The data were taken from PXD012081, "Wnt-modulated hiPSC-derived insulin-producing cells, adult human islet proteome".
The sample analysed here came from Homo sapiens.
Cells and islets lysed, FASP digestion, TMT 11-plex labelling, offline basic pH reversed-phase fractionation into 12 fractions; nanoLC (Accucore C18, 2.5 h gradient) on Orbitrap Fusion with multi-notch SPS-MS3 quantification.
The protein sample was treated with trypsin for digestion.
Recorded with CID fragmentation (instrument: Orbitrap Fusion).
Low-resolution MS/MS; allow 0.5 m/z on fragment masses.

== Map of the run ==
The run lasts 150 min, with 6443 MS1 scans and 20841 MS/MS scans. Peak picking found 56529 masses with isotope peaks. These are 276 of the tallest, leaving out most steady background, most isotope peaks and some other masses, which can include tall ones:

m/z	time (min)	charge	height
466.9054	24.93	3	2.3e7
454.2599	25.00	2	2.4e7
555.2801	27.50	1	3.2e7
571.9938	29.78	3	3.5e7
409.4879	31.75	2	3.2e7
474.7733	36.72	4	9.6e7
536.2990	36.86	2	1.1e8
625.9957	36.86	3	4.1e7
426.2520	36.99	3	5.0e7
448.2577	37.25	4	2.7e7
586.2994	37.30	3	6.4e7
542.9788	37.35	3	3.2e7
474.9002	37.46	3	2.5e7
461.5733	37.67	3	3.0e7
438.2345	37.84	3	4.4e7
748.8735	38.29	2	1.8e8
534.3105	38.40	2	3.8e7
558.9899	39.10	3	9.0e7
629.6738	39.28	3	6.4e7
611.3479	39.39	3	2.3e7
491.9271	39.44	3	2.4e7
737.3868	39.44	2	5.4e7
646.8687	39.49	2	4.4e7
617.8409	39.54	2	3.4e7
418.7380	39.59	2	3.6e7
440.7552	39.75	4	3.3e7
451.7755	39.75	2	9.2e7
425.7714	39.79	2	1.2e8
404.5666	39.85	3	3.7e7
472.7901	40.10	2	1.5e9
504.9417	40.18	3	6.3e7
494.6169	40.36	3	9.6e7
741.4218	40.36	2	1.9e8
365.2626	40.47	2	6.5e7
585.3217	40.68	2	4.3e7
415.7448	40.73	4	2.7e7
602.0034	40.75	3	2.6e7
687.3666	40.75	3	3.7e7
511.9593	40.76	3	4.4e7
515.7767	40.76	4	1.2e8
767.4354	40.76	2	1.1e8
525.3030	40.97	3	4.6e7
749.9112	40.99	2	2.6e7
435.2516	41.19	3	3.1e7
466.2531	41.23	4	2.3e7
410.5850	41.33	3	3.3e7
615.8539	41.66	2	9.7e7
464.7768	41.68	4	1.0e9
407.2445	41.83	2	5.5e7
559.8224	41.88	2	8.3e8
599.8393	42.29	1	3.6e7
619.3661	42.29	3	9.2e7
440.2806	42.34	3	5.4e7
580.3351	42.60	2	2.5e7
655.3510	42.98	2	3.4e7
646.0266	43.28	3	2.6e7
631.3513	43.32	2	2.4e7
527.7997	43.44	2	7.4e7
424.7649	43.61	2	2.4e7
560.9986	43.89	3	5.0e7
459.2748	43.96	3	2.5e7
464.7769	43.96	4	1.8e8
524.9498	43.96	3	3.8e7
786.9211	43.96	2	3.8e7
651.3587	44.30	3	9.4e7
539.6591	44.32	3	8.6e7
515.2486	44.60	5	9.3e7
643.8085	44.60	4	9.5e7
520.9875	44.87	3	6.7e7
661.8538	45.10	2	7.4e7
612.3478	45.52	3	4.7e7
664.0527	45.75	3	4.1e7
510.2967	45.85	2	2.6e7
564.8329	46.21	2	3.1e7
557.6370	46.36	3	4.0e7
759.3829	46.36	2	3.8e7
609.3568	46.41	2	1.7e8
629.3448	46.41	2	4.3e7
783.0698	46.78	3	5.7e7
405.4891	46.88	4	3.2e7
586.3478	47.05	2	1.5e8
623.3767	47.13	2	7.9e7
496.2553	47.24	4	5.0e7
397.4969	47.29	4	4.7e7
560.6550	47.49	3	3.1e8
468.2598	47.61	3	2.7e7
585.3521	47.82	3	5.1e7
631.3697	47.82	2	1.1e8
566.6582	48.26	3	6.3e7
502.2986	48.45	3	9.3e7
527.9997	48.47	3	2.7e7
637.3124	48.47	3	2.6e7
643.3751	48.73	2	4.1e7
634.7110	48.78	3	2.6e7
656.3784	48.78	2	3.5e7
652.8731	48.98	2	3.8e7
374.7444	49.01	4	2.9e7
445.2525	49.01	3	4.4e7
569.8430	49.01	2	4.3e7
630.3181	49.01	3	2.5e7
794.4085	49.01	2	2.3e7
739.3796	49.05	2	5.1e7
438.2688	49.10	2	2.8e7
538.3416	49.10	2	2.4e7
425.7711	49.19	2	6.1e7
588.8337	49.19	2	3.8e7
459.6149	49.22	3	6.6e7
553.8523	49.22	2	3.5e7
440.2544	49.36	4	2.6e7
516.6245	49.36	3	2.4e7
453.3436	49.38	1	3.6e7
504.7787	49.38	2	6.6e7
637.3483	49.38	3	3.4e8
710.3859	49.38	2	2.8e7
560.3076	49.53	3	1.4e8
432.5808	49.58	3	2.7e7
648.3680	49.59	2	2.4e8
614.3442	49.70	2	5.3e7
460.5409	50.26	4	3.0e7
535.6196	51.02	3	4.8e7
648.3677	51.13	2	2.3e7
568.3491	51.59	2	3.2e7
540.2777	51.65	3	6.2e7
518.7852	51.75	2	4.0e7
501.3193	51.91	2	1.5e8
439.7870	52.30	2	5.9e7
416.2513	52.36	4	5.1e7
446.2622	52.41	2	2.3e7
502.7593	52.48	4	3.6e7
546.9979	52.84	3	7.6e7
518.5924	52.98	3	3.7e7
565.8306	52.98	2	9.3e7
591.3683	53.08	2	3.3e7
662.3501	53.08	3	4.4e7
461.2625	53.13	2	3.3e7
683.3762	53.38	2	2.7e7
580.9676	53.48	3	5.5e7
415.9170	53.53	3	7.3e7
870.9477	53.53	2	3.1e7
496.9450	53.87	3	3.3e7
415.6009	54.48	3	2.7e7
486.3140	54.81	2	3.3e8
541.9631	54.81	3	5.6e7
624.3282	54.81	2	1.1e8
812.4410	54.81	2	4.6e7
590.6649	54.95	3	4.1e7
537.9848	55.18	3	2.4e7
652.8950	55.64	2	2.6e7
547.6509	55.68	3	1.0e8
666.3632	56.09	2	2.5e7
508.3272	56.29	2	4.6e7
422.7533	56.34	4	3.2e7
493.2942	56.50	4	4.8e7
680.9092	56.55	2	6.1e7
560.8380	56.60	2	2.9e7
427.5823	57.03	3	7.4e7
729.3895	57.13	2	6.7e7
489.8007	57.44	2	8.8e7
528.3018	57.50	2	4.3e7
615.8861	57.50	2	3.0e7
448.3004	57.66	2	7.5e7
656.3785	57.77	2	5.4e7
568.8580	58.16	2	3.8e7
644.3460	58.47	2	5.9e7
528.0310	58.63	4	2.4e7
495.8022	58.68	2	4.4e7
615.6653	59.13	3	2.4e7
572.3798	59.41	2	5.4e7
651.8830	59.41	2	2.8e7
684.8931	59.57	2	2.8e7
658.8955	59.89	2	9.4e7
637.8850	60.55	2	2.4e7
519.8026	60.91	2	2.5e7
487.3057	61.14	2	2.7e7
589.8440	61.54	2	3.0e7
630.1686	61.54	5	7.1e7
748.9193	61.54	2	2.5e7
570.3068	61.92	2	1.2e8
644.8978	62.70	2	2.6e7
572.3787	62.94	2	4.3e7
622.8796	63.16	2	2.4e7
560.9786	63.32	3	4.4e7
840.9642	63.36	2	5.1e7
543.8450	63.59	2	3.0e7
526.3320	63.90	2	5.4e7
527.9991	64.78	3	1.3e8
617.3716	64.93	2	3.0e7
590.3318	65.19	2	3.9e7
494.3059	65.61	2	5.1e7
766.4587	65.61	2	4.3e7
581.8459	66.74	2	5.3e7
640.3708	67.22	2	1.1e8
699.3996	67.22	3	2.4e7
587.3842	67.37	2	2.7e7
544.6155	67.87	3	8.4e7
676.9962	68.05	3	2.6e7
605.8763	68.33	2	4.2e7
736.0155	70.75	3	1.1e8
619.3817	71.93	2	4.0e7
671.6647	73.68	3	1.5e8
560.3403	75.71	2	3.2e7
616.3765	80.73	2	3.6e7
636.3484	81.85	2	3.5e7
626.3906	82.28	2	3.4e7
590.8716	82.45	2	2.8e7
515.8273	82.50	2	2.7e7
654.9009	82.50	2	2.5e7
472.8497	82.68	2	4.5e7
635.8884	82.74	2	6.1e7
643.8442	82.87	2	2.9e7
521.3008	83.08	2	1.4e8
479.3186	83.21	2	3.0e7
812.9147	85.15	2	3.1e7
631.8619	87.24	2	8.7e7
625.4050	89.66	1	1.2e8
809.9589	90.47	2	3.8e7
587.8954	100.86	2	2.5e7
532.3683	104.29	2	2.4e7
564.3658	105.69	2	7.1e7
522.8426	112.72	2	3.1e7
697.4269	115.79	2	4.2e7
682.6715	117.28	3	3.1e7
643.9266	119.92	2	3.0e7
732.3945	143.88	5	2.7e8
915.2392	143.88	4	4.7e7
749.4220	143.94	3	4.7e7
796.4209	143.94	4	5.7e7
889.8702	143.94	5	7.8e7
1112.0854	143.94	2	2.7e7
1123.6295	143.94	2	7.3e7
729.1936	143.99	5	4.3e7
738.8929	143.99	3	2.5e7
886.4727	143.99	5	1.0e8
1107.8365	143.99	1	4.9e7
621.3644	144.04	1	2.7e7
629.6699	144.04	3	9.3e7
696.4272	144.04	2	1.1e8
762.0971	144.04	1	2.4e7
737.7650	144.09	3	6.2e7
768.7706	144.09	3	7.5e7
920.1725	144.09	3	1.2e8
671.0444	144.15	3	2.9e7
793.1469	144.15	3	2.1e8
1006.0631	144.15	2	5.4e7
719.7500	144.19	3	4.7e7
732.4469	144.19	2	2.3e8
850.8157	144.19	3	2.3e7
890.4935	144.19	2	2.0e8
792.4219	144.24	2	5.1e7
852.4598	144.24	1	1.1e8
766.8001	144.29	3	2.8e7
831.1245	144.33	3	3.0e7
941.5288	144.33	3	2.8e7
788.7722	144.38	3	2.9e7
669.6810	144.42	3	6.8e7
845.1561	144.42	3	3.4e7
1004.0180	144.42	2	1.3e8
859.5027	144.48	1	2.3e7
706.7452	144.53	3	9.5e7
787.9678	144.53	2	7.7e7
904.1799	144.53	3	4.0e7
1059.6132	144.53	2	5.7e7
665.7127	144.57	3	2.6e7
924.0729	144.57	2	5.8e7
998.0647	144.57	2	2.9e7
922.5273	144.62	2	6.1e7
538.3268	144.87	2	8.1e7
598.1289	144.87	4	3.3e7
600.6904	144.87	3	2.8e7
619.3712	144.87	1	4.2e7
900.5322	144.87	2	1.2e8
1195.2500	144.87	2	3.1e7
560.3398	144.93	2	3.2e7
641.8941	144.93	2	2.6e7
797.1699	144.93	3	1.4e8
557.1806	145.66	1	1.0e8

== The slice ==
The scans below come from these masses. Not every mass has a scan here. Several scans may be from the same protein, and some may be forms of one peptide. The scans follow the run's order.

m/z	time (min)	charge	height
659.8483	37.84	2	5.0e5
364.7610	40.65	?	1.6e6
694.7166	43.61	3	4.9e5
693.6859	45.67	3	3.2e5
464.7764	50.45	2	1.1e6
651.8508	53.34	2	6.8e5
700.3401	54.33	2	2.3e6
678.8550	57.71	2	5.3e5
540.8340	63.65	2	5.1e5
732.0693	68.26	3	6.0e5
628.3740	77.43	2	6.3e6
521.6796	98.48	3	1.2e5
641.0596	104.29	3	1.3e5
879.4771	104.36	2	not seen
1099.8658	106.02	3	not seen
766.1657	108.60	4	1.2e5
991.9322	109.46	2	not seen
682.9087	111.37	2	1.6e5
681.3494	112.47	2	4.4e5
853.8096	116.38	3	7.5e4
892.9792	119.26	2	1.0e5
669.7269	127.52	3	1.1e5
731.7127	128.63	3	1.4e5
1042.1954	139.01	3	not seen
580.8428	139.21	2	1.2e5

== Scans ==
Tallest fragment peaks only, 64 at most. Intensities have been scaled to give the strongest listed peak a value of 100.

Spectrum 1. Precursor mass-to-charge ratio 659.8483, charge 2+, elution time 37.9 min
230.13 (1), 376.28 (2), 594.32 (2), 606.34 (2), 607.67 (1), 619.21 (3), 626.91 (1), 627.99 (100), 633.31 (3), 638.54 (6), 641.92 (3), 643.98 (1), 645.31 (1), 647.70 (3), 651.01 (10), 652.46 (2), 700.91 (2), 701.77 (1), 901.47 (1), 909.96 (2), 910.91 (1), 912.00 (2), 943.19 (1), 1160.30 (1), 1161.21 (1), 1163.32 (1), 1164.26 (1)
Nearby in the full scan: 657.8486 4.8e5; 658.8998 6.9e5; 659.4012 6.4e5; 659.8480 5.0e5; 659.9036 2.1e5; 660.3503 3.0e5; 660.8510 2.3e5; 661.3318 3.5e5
ID: [TMT6plex]-TGMNYM[Oxidation]K[TMT6plex] - medium, 75%; else [TMT6plex]-TGM[Oxidation]NYMK[TMT6plex] - very low, 15%
Too few site-determining ions to place the modification firmly.
Ions assigned for the leading candidate: 651.01 [p-H2O++] | 633.31 [b4] | 376.28 [y1]

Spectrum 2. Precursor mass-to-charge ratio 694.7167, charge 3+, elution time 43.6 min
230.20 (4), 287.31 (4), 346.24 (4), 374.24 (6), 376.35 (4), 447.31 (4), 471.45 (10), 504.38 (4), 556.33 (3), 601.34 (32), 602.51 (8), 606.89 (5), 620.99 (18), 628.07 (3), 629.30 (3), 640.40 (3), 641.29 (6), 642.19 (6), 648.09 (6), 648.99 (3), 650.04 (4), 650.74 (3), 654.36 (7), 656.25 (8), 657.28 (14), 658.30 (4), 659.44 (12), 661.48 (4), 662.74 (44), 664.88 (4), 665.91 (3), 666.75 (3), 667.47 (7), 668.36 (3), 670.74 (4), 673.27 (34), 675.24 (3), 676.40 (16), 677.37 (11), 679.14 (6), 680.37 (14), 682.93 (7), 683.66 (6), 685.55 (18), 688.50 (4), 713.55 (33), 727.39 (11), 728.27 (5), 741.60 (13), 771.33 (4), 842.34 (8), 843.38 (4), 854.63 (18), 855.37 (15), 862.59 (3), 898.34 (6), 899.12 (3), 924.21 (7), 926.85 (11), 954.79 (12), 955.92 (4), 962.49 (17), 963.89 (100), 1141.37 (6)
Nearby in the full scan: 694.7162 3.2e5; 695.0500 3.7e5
ID: [TMT6plex]-GSPGEAGRP[Oxidation]GEAGLPGAK[TMT6plex] - medium, 70%; else something unlisted - very low, 30%
Ions assigned: 713.55 [y13++] | 601.34 [y4] | 620.99 [b11++] | 855.37 [y16++] | 657.28 [b5] | 741.60 [b14++] | 471.45 [b8++ or b3] | 842.34 [y7] | 656.25 [b12++] | 602.51 [y4 iso1] | 374.24 [b2] | 658.30 [b5 iso1] | 376.35 [y1] | 447.31 [y2] | 843.38 [y7 iso1] | 287.31 [b1] | 504.38 [y3] | 771.33 [y6] | 346.24 [a2] | 556.33 [b10++]

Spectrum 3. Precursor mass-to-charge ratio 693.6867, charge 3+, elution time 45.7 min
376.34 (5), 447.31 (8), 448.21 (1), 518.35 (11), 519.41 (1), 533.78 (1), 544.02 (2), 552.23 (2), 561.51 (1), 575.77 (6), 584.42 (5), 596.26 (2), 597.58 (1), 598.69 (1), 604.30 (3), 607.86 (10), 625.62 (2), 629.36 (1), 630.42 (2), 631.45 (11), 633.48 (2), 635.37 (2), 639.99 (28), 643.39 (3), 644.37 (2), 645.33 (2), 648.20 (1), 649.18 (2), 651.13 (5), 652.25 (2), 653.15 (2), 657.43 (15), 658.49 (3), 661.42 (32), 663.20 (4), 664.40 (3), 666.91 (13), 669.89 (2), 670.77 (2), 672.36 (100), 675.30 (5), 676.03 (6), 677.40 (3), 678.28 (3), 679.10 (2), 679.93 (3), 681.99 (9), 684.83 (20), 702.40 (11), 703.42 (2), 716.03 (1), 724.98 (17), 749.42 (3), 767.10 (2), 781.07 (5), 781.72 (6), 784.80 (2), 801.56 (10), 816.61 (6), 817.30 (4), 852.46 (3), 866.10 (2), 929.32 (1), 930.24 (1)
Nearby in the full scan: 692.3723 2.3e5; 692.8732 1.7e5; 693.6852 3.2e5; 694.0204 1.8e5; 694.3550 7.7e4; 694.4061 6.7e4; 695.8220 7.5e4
ID: [TMT6plex]-AC[Carbamidomethyl]M[Oxidation]EEM[Oxidation]HQVAIAAK[TMT6plex] - high, 99%
Ions assigned: 672.36 [y10++] | 639.99 [b8++] | 724.98 [b10++] | 518.35 [y3] | 702.40 [y5] | 631.45 [y4] | 801.56 [y6] | 447.31 [y2] | 575.77 [b7++] | 376.34 [y1] | 852.46 [b13++] | 703.42 [y5 iso1] | 519.41 [y3 iso1] | 448.21 [y2 iso1]

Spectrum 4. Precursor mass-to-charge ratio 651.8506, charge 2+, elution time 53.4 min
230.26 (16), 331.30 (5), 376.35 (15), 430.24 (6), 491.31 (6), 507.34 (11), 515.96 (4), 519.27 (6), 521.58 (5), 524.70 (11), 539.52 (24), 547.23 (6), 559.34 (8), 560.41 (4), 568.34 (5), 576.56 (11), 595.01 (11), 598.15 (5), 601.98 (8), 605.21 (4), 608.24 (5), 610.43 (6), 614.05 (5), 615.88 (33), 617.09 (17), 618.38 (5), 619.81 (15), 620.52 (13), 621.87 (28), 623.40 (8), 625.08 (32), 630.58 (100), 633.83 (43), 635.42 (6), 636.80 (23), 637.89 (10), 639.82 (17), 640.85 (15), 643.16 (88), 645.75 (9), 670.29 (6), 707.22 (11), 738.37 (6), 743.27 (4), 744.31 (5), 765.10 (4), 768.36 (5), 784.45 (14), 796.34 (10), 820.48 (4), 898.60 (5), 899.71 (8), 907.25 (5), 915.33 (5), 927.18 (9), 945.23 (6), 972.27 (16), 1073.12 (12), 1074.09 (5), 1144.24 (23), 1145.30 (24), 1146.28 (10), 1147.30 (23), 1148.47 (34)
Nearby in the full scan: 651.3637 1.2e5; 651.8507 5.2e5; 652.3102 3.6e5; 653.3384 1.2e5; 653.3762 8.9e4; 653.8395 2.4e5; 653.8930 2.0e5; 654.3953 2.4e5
ID: [TMT6plex]-TGMNYMK[TMT6plex] - high, 99%
Ions assigned: 643.16 [p-H2O++] | 972.27 [y6] | 376.35 [y1] | 784.45 [y4] | 507.34 [y2] | 796.34 [b5] | 519.27 [b3] | 670.29 [y3] | 491.31 [a3] | 768.36 [a5] | 898.60 [y5-NH3] | 331.30 [b1] | 915.33 [y5]

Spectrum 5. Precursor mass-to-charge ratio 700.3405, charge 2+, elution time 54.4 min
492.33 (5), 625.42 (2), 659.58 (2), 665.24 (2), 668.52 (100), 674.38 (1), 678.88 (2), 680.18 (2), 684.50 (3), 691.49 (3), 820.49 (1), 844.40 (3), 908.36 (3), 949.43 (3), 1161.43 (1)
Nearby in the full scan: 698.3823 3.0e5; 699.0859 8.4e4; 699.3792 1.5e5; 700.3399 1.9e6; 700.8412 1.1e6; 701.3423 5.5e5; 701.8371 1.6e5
ID: [TMT6plex]-FDLSQEM[Oxidation]ER - fairly high, 90%
Ions assigned: 492.33 [b2] | 908.36 [y7] | 949.43 [b6] | 674.38 [b4-H2O] | 820.49 [b5]

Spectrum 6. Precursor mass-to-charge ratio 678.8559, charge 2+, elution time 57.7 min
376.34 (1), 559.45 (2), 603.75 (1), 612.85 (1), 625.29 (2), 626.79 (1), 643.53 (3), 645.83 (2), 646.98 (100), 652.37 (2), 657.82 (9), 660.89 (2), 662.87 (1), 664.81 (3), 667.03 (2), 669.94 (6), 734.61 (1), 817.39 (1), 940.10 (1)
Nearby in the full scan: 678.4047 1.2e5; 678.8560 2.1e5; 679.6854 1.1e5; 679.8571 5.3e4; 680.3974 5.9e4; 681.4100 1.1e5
ID: [TMT6plex]-M[Oxidation]YEESALLR - fairly high, 90%
Ions assigned: 669.94 [p-H2O++] | 652.37 [b3-NH3]

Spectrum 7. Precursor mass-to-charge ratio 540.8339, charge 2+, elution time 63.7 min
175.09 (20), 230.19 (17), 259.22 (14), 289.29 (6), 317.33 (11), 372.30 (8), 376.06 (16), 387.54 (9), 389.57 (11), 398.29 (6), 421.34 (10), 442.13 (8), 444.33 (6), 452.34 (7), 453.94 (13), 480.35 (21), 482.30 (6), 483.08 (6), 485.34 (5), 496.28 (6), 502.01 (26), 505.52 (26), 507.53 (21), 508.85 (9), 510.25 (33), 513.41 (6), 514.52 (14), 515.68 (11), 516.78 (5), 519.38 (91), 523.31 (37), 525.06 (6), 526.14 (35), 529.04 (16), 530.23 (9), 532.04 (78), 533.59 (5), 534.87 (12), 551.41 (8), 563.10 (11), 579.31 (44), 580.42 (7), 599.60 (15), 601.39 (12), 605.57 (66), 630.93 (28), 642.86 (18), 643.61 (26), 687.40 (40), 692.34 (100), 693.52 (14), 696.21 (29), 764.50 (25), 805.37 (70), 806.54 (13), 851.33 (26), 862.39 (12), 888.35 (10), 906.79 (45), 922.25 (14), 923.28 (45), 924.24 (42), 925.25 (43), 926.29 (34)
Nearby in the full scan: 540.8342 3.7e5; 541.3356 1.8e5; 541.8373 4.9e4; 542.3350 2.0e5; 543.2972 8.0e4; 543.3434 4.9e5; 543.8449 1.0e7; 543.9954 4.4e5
ID: [TMT6plex]-SYVLLTR - high, 99%
Ions assigned: 692.34 [b4] | 532.04 [p-H2O++] | 805.37 [b5] | 579.31 [b3] | 764.50 [y6] | 480.35 [b2] | 175.09 [y1] | 693.52 [b4 iso1] | 806.54 [b5 iso1] | 601.39 [y5] | 317.33 [b1] | 551.41 [a3] | 372.30 [y3-NH3] | 580.42 [b3 iso1] | 452.34 [a2] | 289.29 [a1] | 485.34 [y4-NH3]

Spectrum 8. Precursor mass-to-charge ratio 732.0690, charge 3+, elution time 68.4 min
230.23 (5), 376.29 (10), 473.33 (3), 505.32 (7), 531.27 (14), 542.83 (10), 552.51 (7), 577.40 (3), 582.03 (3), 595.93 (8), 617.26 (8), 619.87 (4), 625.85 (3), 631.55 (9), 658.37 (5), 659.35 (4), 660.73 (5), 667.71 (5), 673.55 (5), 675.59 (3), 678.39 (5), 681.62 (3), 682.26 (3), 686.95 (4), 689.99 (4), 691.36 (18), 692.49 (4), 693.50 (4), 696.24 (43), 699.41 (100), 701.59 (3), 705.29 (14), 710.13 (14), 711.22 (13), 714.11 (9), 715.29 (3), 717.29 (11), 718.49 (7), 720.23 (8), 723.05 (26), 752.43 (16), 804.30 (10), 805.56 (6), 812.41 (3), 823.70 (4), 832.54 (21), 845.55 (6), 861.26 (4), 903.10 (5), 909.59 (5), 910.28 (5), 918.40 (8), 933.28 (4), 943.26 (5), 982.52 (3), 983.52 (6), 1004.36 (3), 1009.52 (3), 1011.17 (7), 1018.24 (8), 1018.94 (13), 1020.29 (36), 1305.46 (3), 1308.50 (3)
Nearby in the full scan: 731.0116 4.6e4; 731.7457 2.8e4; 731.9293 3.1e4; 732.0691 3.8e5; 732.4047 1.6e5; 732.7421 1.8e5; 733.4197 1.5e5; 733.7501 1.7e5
ID: [TMT6plex]-EGDK[TMT6plex]SQSAEIWEK[TMT6plex] - high, 99%
Ions assigned: 696.24 [b9++] | 832.54 [y10++] | 691.36 [y3] | 752.43 [b10++] | 531.27 [b3] | 804.30 [y4] | 376.29 [y1] | 631.55 [b8++] | 918.40 [y12++] | 595.93 [b7++] | 505.32 [y2] | 552.51 [b6++] | 845.55 [b11++] | 692.49 [y3 iso1]

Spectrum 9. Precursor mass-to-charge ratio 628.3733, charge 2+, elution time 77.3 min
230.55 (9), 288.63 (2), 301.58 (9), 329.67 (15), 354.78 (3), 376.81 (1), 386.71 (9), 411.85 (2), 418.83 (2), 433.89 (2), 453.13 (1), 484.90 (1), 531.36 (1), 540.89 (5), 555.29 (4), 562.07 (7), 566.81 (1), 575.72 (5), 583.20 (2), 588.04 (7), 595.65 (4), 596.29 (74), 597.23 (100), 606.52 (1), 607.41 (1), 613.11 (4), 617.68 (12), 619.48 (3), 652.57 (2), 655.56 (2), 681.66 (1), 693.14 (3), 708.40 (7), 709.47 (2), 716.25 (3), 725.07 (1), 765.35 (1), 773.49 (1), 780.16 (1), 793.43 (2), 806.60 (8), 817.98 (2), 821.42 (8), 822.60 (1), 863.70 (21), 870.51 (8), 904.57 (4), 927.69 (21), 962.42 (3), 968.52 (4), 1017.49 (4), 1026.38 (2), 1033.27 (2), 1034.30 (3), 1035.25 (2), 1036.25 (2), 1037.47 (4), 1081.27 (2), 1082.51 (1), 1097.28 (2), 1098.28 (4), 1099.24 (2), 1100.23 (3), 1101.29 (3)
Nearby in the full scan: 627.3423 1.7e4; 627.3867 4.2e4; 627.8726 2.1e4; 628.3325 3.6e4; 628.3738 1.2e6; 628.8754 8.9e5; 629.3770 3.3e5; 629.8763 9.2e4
ID: [TMT6plex]-VGPGPALM[Oxidation]LR - high, 99%
Ions assigned: 927.69 [y9] | 821.42 [b7] | 870.51 [y8] | 708.40 [b6] | 968.52 [b8] | 709.47 [b6 iso1] | 822.60 [b7 iso1]

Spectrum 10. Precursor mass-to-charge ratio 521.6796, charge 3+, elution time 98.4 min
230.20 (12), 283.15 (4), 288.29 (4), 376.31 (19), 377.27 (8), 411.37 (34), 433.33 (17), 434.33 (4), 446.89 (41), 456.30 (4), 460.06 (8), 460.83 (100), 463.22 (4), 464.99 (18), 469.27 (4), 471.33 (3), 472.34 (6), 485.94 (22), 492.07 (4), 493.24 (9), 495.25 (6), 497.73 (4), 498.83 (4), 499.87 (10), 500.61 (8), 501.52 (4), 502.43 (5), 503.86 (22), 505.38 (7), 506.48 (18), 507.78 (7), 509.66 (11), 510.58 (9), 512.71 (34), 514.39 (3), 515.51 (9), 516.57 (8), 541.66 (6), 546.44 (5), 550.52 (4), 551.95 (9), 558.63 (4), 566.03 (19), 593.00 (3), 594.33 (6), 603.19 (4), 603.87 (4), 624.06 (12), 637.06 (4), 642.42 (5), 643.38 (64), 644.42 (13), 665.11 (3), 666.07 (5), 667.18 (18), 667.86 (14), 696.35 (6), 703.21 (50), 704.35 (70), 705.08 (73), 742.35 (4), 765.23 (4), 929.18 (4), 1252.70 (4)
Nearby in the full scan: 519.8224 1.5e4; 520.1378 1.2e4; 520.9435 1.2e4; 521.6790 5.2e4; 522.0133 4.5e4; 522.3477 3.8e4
ID: [TMT6plex]-SFK[TMT6plex]VPLGK[TMT6plex] - high, 99%
Ions assigned: 460.83 [b4++] | 643.38 [y4] | 411.37 [b3++] | 566.03 [b6++] | 376.31 [y1] | 433.33 [y2] | 644.42 [y4 iso1] | 624.06 [y7++] | 509.66 [b5++] | 500.61 [b5-H2O++] | 594.33 [b7++] | 546.44 [y3] | 742.35 [y5] | 434.33 [y2 iso1] | 550.52 [y6++]

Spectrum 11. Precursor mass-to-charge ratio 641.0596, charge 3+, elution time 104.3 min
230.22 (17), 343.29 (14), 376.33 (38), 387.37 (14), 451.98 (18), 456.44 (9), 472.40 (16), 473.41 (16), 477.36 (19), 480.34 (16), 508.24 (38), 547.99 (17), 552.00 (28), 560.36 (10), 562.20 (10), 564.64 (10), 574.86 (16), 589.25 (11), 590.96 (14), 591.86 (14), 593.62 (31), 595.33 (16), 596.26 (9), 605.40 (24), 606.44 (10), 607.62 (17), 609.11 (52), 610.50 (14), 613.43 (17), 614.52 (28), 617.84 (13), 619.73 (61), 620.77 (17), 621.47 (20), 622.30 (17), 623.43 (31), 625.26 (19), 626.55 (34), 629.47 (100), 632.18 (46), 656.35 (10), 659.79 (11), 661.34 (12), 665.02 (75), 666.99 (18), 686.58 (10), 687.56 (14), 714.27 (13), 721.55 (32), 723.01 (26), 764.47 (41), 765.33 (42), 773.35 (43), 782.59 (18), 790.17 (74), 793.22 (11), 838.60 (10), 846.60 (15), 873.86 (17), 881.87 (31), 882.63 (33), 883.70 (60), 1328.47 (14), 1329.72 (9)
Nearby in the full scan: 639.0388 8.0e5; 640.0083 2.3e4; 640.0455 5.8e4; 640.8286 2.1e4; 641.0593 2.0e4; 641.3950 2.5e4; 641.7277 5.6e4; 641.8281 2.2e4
ID: [TMT6plex]-IHLPETVEQLRK[TMT6plex] - high, 99%
Ions assigned: 665.02 [y9++] | 790.17 [y11++] | 773.35 [b11++ or y4] | 764.47 [b11-H2O++] | 376.33 [y1] | 721.55 [y10++] | 593.62 [b3] | 552.00 [y7++] | 451.98 [y5++ or b6-H2O++] | 574.86 [b8++] | 480.34 [b2] | 343.29 [b1] | 387.37 [y4++] | 686.58 [b10-H2O++]

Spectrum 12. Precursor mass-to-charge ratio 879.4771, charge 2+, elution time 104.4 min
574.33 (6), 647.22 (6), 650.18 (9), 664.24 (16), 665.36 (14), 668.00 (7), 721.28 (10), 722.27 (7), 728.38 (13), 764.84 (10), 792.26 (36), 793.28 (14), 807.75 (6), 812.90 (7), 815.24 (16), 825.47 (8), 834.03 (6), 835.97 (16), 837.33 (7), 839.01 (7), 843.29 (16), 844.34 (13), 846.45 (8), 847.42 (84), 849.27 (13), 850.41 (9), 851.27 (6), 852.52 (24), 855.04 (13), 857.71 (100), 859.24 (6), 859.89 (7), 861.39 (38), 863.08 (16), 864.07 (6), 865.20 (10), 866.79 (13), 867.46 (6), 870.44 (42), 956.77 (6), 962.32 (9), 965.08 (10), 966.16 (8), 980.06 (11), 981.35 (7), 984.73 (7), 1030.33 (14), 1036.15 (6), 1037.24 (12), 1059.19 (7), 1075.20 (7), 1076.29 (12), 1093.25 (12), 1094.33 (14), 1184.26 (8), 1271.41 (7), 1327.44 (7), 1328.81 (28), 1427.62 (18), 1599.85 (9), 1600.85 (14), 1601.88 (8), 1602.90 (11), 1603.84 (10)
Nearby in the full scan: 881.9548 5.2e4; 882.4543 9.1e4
ID: [TMT6plex]-TVGSFASTLPTYQR picked at isotope +1 - medium, 65%; else something unlisted - very low, 35%
Ions assigned: 861.39 [b7-H2O or y7-NH3] | 792.26 [b6] | 664.24 [y5] | 793.28 [b6 iso1] | 1093.25 [b9] | 721.28 [b5] | 962.32 [b8-H2O] | 1327.44 [y12] | 574.33 [b4] | 647.22 [y5-NH3]

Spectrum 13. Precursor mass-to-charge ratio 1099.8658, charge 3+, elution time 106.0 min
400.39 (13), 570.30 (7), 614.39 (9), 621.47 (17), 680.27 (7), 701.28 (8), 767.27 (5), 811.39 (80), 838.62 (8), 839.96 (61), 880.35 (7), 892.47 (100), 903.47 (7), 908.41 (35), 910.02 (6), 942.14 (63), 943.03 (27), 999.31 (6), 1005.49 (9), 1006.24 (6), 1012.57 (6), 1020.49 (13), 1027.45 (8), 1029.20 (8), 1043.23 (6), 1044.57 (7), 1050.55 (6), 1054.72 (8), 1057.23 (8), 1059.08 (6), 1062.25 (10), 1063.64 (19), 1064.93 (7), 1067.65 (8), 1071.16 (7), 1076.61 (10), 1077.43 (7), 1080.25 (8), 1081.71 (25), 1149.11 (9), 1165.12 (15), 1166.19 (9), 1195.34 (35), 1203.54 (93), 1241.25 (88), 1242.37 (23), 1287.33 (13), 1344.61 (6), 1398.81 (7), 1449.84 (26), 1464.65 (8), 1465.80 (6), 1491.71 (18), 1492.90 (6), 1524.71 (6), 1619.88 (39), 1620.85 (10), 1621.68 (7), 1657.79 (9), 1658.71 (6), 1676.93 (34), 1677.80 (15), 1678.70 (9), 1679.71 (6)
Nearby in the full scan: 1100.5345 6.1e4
ID: [TMT6plex]-GLP[Oxidation]GPPGAP[Oxidation]GPQGFQGPPGEP[Oxidation]GEP[Oxidation]GASGPMGPR - low, 45%; else [TMT6plex]-GLP[Oxidation]GPP[Oxidation]GAPGPQGFQGPPGEP[Oxidation]GEP[Oxidation]GASGPMGPR - very low, 15%; else [TMT6plex]-GLPGPP[Oxidation]GAP[Oxidation]GPQGFQGPPGEP[Oxidation]GEP[Oxidation]GASGPMGPR - very low, 10%; else something unlisted - very low, 30%
Too few site-determining ions to place the modification firmly.
Ions assigned for the leading candidate: 892.47 [b8] | 1203.54 [y25++] | 1241.25 [y13] | 811.39 [y17++] | 942.14 [y10] | 839.96 [y18++] | 1619.88 [b15] | 1676.93 [b16] | 943.03 [y10 iso1] | 1449.84 [y31++] | 1242.37 [y13 iso1] | 1491.71 [b14] | 621.47 [y13++] | 1677.80 [b16 iso1] | 1020.49 [b20-H2O++ or b20-NH3++] | 400.39 [b2] | 1076.61 [b21-H2O++] | 1620.85 [b15 iso1] | 614.39 [y6] | 1005.49 [b9] | 1029.20 [b20++] | 701.28 [y7] | 570.30 [b4] | 1044.57 [b10-H2O] | 1524.71 [y16] | 1492.90 [b14 iso1] | 1344.61 [b13]

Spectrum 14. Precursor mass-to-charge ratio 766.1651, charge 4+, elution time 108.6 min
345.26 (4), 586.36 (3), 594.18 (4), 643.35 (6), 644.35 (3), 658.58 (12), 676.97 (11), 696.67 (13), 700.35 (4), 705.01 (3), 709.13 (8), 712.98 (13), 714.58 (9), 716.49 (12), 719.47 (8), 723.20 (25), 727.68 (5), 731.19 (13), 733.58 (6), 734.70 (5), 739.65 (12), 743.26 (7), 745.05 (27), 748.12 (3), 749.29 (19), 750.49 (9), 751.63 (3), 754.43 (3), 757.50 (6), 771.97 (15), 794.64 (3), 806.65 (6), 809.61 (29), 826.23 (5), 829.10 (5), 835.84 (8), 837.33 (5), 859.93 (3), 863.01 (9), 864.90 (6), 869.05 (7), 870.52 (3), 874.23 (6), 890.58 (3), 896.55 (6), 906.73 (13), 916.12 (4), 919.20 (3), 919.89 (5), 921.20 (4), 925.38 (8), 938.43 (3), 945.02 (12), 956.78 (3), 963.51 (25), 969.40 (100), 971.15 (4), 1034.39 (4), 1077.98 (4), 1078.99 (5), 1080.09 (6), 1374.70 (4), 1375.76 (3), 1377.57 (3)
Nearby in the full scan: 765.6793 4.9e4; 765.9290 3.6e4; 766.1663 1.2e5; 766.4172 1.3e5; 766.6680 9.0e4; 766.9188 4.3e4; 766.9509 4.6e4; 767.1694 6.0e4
ID: [TMT6plex]-DLQGGEK[TMT6plex]EEPEK[TMT6plex]LGDIC[Carbamidomethyl]TSLR - high, 99%
Ions assigned: 809.61 [y12++ or b16+++] | 745.05 [y15+++] | 963.51 [b20+++] | 723.20 [b9++] | 749.29 [y6] | 906.73 [y20+++] | 696.67 [y10++] | 658.58 [b8++] | 676.97 [b12+++] | 714.58 [b13+++] | 863.01 [b17+++ or y19-H2O+++] | 750.49 [y6 iso1] | 835.84 [b11++] | 874.23 [y13++] | 643.35 [b4] | 345.26 [b1] | 1034.39 [y9] | 700.35 [b5] | 938.43 [y14++] | 644.35 [b4 iso1] | 586.36 [b3]

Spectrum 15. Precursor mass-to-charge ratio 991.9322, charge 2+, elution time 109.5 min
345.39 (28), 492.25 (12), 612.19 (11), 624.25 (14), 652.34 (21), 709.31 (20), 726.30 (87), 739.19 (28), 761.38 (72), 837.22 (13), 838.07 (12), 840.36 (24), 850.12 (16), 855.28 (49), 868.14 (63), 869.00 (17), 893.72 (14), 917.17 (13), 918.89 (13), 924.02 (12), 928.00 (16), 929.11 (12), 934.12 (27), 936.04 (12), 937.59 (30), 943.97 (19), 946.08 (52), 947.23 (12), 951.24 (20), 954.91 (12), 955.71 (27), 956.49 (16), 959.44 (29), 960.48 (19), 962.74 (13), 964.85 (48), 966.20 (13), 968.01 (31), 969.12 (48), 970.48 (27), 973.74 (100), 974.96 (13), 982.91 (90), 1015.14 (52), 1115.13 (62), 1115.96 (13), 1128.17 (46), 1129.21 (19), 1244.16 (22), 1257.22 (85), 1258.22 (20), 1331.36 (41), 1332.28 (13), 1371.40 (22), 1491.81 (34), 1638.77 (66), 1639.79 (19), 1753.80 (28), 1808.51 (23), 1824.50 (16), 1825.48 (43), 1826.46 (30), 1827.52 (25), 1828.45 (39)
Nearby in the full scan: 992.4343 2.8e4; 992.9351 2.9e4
ID: [TMT6plex]-DFC[Carbamidomethyl]SEFLENC[Carbamidomethyl]YNR - high, 99%
Ions assigned: 982.91 [p-H2O++] | 726.30 [y5] | 1257.22 [b8] | 1638.77 [y12] | 868.14 [b5] | 1115.13 [y8] | 1015.14 [b6] | 855.28 [y6] | 1128.17 [b7] | 1331.36 [y10] | 968.01 [y7] | 739.19 [b4] | 1808.51 [b12] | 1371.40 [b9] | 1244.16 [y9] | 652.34 [b3] | 951.24 [y7-NH3] | 1258.22 [b8 iso1] | 1129.21 [b7 iso1] | 1639.79 [y12 iso1] | 869.00 [b5 iso1] | 850.12 [b5-H2O] | 624.25 [a3] | 837.22 [y6-H2O] | 1115.96 [y8 iso1] | 1332.28 [y10 iso1] | 492.25 [b2] | 612.19 [y4]

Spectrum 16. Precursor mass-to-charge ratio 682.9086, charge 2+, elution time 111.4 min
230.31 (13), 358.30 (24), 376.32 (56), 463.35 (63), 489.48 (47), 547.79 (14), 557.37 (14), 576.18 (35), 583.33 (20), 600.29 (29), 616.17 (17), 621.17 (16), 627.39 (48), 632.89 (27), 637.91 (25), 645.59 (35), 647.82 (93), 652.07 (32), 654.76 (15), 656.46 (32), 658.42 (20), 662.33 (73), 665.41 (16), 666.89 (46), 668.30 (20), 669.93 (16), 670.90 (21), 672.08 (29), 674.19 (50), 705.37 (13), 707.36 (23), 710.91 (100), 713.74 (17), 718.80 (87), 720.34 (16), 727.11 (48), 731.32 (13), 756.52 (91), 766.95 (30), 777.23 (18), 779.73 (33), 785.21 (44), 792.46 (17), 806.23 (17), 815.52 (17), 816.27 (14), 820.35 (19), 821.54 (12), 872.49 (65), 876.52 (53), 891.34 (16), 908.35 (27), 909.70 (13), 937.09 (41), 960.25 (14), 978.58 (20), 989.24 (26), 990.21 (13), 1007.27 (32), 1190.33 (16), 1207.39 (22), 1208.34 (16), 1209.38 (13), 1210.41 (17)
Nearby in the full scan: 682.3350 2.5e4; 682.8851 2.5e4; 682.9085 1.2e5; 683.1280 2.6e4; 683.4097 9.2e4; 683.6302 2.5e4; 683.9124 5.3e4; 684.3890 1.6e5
ID: [TMT6plex]-QVSYLASIVR - fairly high, 90%
Ions assigned: 674.19 [p-H2O++] | 908.35 [y8] | 358.30 [b1] | 707.36 [b4] | 658.42 [y6] | 978.58 [b7] | 820.35 [b5]

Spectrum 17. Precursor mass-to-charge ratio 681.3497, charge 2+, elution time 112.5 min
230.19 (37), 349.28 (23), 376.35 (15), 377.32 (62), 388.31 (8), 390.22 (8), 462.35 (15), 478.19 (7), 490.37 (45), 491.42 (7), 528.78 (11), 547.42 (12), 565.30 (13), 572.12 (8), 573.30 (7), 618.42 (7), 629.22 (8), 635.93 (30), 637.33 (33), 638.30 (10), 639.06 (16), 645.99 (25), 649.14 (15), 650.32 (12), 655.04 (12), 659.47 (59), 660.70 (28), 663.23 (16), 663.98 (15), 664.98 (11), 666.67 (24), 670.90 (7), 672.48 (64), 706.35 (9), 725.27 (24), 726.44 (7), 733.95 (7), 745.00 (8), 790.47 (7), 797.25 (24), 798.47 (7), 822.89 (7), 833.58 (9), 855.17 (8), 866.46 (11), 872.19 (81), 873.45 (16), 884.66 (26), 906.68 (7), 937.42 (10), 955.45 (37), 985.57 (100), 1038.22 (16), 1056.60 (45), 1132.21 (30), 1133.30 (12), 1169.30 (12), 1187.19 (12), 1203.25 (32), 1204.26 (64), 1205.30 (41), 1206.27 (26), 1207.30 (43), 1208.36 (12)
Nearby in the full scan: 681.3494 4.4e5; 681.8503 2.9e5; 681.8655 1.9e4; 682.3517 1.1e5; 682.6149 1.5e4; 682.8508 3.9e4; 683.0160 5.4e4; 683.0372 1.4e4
ID: [TMT6plex]-FIFC[Carbamidomethyl]SATMR - high, 99%
Ions assigned: 985.57 [y8] | 872.19 [y7] | 672.48 [p-H2O++] | 377.32 [b1] | 1056.60 [b7] | 490.37 [b2] | 955.45 [b6] | 637.33 [b3] | 884.66 [b5] | 797.25 [b4] | 725.27 [y6] | 349.28 [a1] | 462.35 [a2] | 565.30 [y5] | 866.46 [b5-H2O] | 638.30 [b3 iso1] | 937.42 [b6-H2O] | 390.22 [y3-NH3] | 491.42 [b2 iso1] | 478.19 [y4] | 726.44 [y6 iso1]

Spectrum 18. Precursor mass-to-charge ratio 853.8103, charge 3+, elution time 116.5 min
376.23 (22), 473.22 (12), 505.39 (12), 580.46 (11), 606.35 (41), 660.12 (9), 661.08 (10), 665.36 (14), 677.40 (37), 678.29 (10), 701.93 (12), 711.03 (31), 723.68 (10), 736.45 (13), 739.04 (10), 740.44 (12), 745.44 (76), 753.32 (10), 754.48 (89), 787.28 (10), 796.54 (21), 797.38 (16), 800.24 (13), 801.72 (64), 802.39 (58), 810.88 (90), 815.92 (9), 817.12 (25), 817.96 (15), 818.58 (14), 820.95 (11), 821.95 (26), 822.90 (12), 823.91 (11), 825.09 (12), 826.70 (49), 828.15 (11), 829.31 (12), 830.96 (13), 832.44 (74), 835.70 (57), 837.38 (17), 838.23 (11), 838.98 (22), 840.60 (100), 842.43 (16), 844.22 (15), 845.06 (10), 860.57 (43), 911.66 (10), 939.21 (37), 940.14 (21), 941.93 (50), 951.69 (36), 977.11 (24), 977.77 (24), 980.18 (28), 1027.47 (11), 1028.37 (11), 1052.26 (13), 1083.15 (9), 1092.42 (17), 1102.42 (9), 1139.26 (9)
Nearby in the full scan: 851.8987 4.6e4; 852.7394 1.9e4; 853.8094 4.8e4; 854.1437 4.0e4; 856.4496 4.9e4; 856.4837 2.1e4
ID: [TMT6plex]-K[TMT6plex]IAEVC[Carbamidomethyl]C[Carbamidomethyl]TSIVYATEK[TMT6plex] - low, 50%; else [TMT6plex]-K[TMT6plex]LAEVC[Carbamidomethyl]C[Carbamidomethyl]TSIVYATEK[TMT6plex] - low, 50%
These differ only by I and L, which have the same mass.
Ions assigned for the leading candidate: 840.60 [y5] | 810.88 [b10++] | 754.48 [b9++] | 745.44 [b9-H2O++] | 941.93 [b12++] | 860.57 [b11++] | 606.35 [y3] | 677.40 [y4] | 711.03 [b8++] | 977.77 [b13++] | 376.23 [y1] | 505.39 [y2] | 580.46 [b6++] | 678.29 [y4 iso1]

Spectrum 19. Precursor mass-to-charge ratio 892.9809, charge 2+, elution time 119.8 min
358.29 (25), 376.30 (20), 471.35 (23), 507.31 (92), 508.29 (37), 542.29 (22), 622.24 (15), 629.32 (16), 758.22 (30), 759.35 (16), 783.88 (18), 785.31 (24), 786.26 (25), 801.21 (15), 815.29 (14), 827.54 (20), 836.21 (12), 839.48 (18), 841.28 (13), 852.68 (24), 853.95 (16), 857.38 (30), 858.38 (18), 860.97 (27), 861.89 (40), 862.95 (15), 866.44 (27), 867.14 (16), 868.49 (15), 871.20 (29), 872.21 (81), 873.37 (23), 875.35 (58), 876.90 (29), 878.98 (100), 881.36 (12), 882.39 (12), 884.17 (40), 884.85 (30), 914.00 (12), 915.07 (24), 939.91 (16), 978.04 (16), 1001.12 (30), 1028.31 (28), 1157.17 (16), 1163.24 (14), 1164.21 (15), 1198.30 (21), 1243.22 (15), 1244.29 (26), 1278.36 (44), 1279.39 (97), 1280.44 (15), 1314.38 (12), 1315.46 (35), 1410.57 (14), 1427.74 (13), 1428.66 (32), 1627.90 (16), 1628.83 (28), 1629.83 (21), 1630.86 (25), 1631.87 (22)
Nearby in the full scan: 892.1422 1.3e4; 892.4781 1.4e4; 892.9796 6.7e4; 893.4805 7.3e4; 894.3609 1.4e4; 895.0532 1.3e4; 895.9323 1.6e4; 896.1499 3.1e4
ID: [TMT6plex]-QLASELEYDMK[TMT6plex] - high, 99%
Ions assigned: 507.31 [y2] | 1278.36 [b9] | 884.17 [p-H2O++] | 508.29 [y2 iso1] | 758.22 [b5] | 871.20 [b6] | 358.29 [b1 or y1-H2O] | 785.31 [y4] | 471.35 [b2] | 542.29 [b3] | 376.30 [y1] | 759.35 [b5 iso1] | 629.32 [b4] | 1243.22 [y8] | 622.24 [y3] | 1410.57 [y10-NH3] | 1427.74 [y10] | 1314.38 [y9]

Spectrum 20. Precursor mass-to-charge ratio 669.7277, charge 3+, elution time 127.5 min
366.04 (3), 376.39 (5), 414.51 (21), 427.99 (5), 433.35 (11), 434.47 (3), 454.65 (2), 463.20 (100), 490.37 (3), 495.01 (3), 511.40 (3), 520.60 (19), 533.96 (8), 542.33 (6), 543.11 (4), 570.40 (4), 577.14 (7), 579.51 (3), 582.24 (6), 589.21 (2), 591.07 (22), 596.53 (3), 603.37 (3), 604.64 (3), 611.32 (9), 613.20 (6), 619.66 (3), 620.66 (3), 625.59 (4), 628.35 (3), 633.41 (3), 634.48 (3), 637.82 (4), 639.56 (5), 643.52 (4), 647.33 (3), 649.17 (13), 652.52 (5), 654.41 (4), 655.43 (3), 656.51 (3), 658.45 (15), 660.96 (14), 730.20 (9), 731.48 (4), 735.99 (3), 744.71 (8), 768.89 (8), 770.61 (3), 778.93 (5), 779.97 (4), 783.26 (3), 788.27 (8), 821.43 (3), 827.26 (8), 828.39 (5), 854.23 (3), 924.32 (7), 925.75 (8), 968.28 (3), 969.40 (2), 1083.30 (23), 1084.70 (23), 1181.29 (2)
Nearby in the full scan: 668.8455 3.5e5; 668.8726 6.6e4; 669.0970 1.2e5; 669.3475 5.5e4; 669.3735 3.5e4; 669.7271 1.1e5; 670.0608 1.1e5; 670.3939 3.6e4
ID: [TMT6plex]-LLNVNANDPPPISGK[TMT6plex] - high, 99%
Ions assigned: 463.20 [y7++] | 1083.30 [b8] | 591.07 [b9++] | 414.51 [y6++] | 520.60 [y8++] | 660.96 [y11-H2O++ or y11-NH3++] | 433.35 [y2] | 730.20 [y5] | 788.27 [b13++] | 744.71 [b12++] | 827.26 [y6] | 924.32 [y7] | 577.14 [y9++] | 828.39 [y6 iso1] | 854.23 [b6] | 968.28 [b7] | 783.26 [b5] | 434.47 [y2 iso1]

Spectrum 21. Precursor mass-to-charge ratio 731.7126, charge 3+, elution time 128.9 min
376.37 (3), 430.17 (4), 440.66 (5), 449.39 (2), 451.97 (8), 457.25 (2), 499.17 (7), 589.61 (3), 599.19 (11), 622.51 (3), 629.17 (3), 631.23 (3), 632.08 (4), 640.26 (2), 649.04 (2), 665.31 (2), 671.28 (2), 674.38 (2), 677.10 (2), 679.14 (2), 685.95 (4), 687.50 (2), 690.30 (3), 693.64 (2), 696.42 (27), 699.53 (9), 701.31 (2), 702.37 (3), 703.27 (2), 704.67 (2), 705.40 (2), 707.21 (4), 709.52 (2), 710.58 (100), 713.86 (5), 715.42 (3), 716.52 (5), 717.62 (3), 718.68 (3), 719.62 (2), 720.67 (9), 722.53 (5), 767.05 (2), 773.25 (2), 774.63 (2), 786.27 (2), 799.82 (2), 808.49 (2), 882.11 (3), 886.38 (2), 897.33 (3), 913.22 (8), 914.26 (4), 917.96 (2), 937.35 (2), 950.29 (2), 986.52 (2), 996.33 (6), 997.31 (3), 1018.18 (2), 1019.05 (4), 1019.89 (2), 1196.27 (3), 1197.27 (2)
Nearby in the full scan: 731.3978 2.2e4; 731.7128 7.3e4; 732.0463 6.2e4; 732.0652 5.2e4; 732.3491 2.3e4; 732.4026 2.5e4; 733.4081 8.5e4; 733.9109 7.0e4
ID: [TMT6plex]-EAPYM[Oxidation]LPEDVFVERPR - medium, 70%; else something unlisted - very low, 30%
Ions assigned: 430.17 [b2] | 622.51 [y10++] | 690.30 [b4]

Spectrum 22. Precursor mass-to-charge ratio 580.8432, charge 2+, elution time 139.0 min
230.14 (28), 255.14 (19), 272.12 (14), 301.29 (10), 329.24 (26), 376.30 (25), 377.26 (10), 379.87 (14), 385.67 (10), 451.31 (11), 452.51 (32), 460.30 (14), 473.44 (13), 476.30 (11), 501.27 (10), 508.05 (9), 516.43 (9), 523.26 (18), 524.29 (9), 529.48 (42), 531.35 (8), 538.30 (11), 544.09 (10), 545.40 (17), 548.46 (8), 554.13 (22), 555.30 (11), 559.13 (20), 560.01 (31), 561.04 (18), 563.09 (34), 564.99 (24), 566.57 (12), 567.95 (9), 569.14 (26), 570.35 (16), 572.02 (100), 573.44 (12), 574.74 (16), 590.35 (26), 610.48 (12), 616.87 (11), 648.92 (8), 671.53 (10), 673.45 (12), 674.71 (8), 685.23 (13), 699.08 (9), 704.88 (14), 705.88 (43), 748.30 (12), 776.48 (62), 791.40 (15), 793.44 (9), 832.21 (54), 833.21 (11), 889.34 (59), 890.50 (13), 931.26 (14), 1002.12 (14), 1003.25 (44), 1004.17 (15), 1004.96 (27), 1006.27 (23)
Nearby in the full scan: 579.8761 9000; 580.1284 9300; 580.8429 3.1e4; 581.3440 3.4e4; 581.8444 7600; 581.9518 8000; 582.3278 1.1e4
ID: [TMT6plex]-VFNWIPR - fairly high, 95%
Ions assigned: 572.02 [p-H2O++] | 776.48 [b4] | 889.34 [b5] | 832.21 [y6] | 329.24 [b1] | 590.35 [b3] | 255.14 [y2-NH3] | 272.12 [y2] | 685.23 [y5] | 890.50 [b5 iso1] | 573.44 [b3-NH3] | 833.21 [y6 iso1] | 476.30 [b2] | 301.29 [a1]

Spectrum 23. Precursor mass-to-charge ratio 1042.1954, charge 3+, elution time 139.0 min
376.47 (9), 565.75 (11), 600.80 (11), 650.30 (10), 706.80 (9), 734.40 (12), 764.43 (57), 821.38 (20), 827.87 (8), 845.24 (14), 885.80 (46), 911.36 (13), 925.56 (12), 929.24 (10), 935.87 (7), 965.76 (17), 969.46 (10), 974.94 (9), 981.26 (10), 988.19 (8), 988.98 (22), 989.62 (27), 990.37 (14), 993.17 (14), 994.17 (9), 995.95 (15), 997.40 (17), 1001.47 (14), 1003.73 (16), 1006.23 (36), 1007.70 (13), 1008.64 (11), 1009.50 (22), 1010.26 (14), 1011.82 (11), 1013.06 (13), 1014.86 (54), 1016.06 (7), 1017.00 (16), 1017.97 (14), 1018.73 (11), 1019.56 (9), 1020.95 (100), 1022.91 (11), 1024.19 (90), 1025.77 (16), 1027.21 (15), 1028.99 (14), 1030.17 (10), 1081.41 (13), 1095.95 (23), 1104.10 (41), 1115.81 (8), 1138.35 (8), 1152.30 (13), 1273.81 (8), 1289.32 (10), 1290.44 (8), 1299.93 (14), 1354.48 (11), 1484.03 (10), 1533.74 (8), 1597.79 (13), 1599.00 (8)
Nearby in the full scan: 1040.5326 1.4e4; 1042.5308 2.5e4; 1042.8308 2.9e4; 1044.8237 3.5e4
ID: [TMT6plex]-RAEGSDVANAVLDGADC[Carbamidomethyl]IM[Oxidation]LSGETAK[TMT6plex] - high, 99%
Ions assigned: 764.43 [b13++] | 885.80 [b16++] | 989.62 [y17-H2O++] | 1095.95 [b19++] | 821.38 [y6] | 997.40 [b8-H2O] | 965.76 [b17++] | 845.24 [b6] | 1081.41 [y8] | 1597.79 [y13] | 734.40 [y5] | 1354.48 [y10] | 600.80 [b10++] | 1022.91 [b18++] | 1289.32 [b23++] | 650.30 [b11++] | 706.80 [b12++]

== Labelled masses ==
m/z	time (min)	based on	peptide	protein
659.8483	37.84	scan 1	[TMT6plex]-TGMNYM[Oxidation]K[TMT6plex] (site uncertain)	STAG1
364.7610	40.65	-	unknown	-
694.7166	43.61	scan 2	[TMT6plex]-GSPGEAGRP[Oxidation]GEAGLPGAK[TMT6plex] (uncertain)	COL1A1, if the peptide is right
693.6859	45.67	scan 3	[TMT6plex]-AC[Carbamidomethyl]M[Oxidation]EEM[Oxidation]HQVAIAAK[TMT6plex]	NUP85
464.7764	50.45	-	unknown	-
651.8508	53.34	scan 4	[TMT6plex]-TGMNYMK[TMT6plex]	STAG1
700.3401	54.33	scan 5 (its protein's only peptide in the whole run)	[TMT6plex]-FDLSQEM[Oxidation]ER	ANKRD13A (rests on one peptide)
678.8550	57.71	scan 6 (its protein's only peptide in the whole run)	[TMT6plex]-M[Oxidation]YEESALLR	DENND5B (rests on one peptide)
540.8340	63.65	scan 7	[TMT6plex]-SYVLLTR	SLC27A6
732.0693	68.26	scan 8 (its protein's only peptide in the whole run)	[TMT6plex]-EGDK[TMT6plex]SQSAEIWEK[TMT6plex]	RSRC2 (rests on one peptide)
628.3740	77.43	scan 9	[TMT6plex]-VGPGPALM[Oxidation]LR	PFAS
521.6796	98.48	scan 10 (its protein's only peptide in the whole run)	[TMT6plex]-SFK[TMT6plex]VPLGK[TMT6plex]	HMCES (rests on one peptide)
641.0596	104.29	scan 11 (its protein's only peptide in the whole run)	[TMT6plex]-IHLPETVEQLRK[TMT6plex]	CASK (rests on one peptide)
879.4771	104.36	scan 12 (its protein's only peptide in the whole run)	[TMT6plex]-TVGSFASTLPTYQR picked at isotope +1 (uncertain)	EFR3B, if the peptide is right (rests on one peptide)
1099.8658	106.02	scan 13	[TMT6plex]-GLP[Oxidation]GPPGAP[Oxidation]GPQGFQGPPGEP[Oxidation]GEP[Oxidation]GASGPMGPR (only a guess)	COL1A1, if the peptide is right
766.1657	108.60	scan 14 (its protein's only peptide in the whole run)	[TMT6plex]-DLQGGEK[TMT6plex]EEPEK[TMT6plex]LGDIC[Carbamidomethyl]TSLR	SYT2 (rests on one peptide)
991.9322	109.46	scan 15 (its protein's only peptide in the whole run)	[TMT6plex]-DFC[Carbamidomethyl]SEFLENC[Carbamidomethyl]YNR	TIMELESS (rests on one peptide)
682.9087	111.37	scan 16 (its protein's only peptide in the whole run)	[TMT6plex]-QVSYLASIVR	EPG5 (rests on one peptide)
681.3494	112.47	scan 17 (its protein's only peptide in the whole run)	[TMT6plex]-FIFC[Carbamidomethyl]SATMR	SCAI (rests on one peptide)
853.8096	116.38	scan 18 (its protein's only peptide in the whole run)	[TMT6plex]-K[TMT6plex]IAEVC[Carbamidomethyl]C[Carbamidomethyl]TSIVYATEK[TMT6plex] (I or L uncertain)	KCTD13 (or a close relative) (rests on one peptide)
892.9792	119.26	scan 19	[TMT6plex]-QLASELEYDMK[TMT6plex]	NCAPD3
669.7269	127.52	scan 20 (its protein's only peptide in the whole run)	[TMT6plex]-LLNVNANDPPPISGK[TMT6plex]	TBC1D20 (rests on one peptide)
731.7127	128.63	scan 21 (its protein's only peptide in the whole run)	[TMT6plex]-EAPYM[Oxidation]LPEDVFVERPR (uncertain)	EFR3B, if the peptide is right (rests on one peptide)
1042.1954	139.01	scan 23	[TMT6plex]-RAEGSDVANAVLDGADC[Carbamidomethyl]IM[Oxidation]LSGETAK[TMT6plex]	PKM
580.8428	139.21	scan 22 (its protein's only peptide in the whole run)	[TMT6plex]-VFNWIPR	IFT172 (rests on one peptide)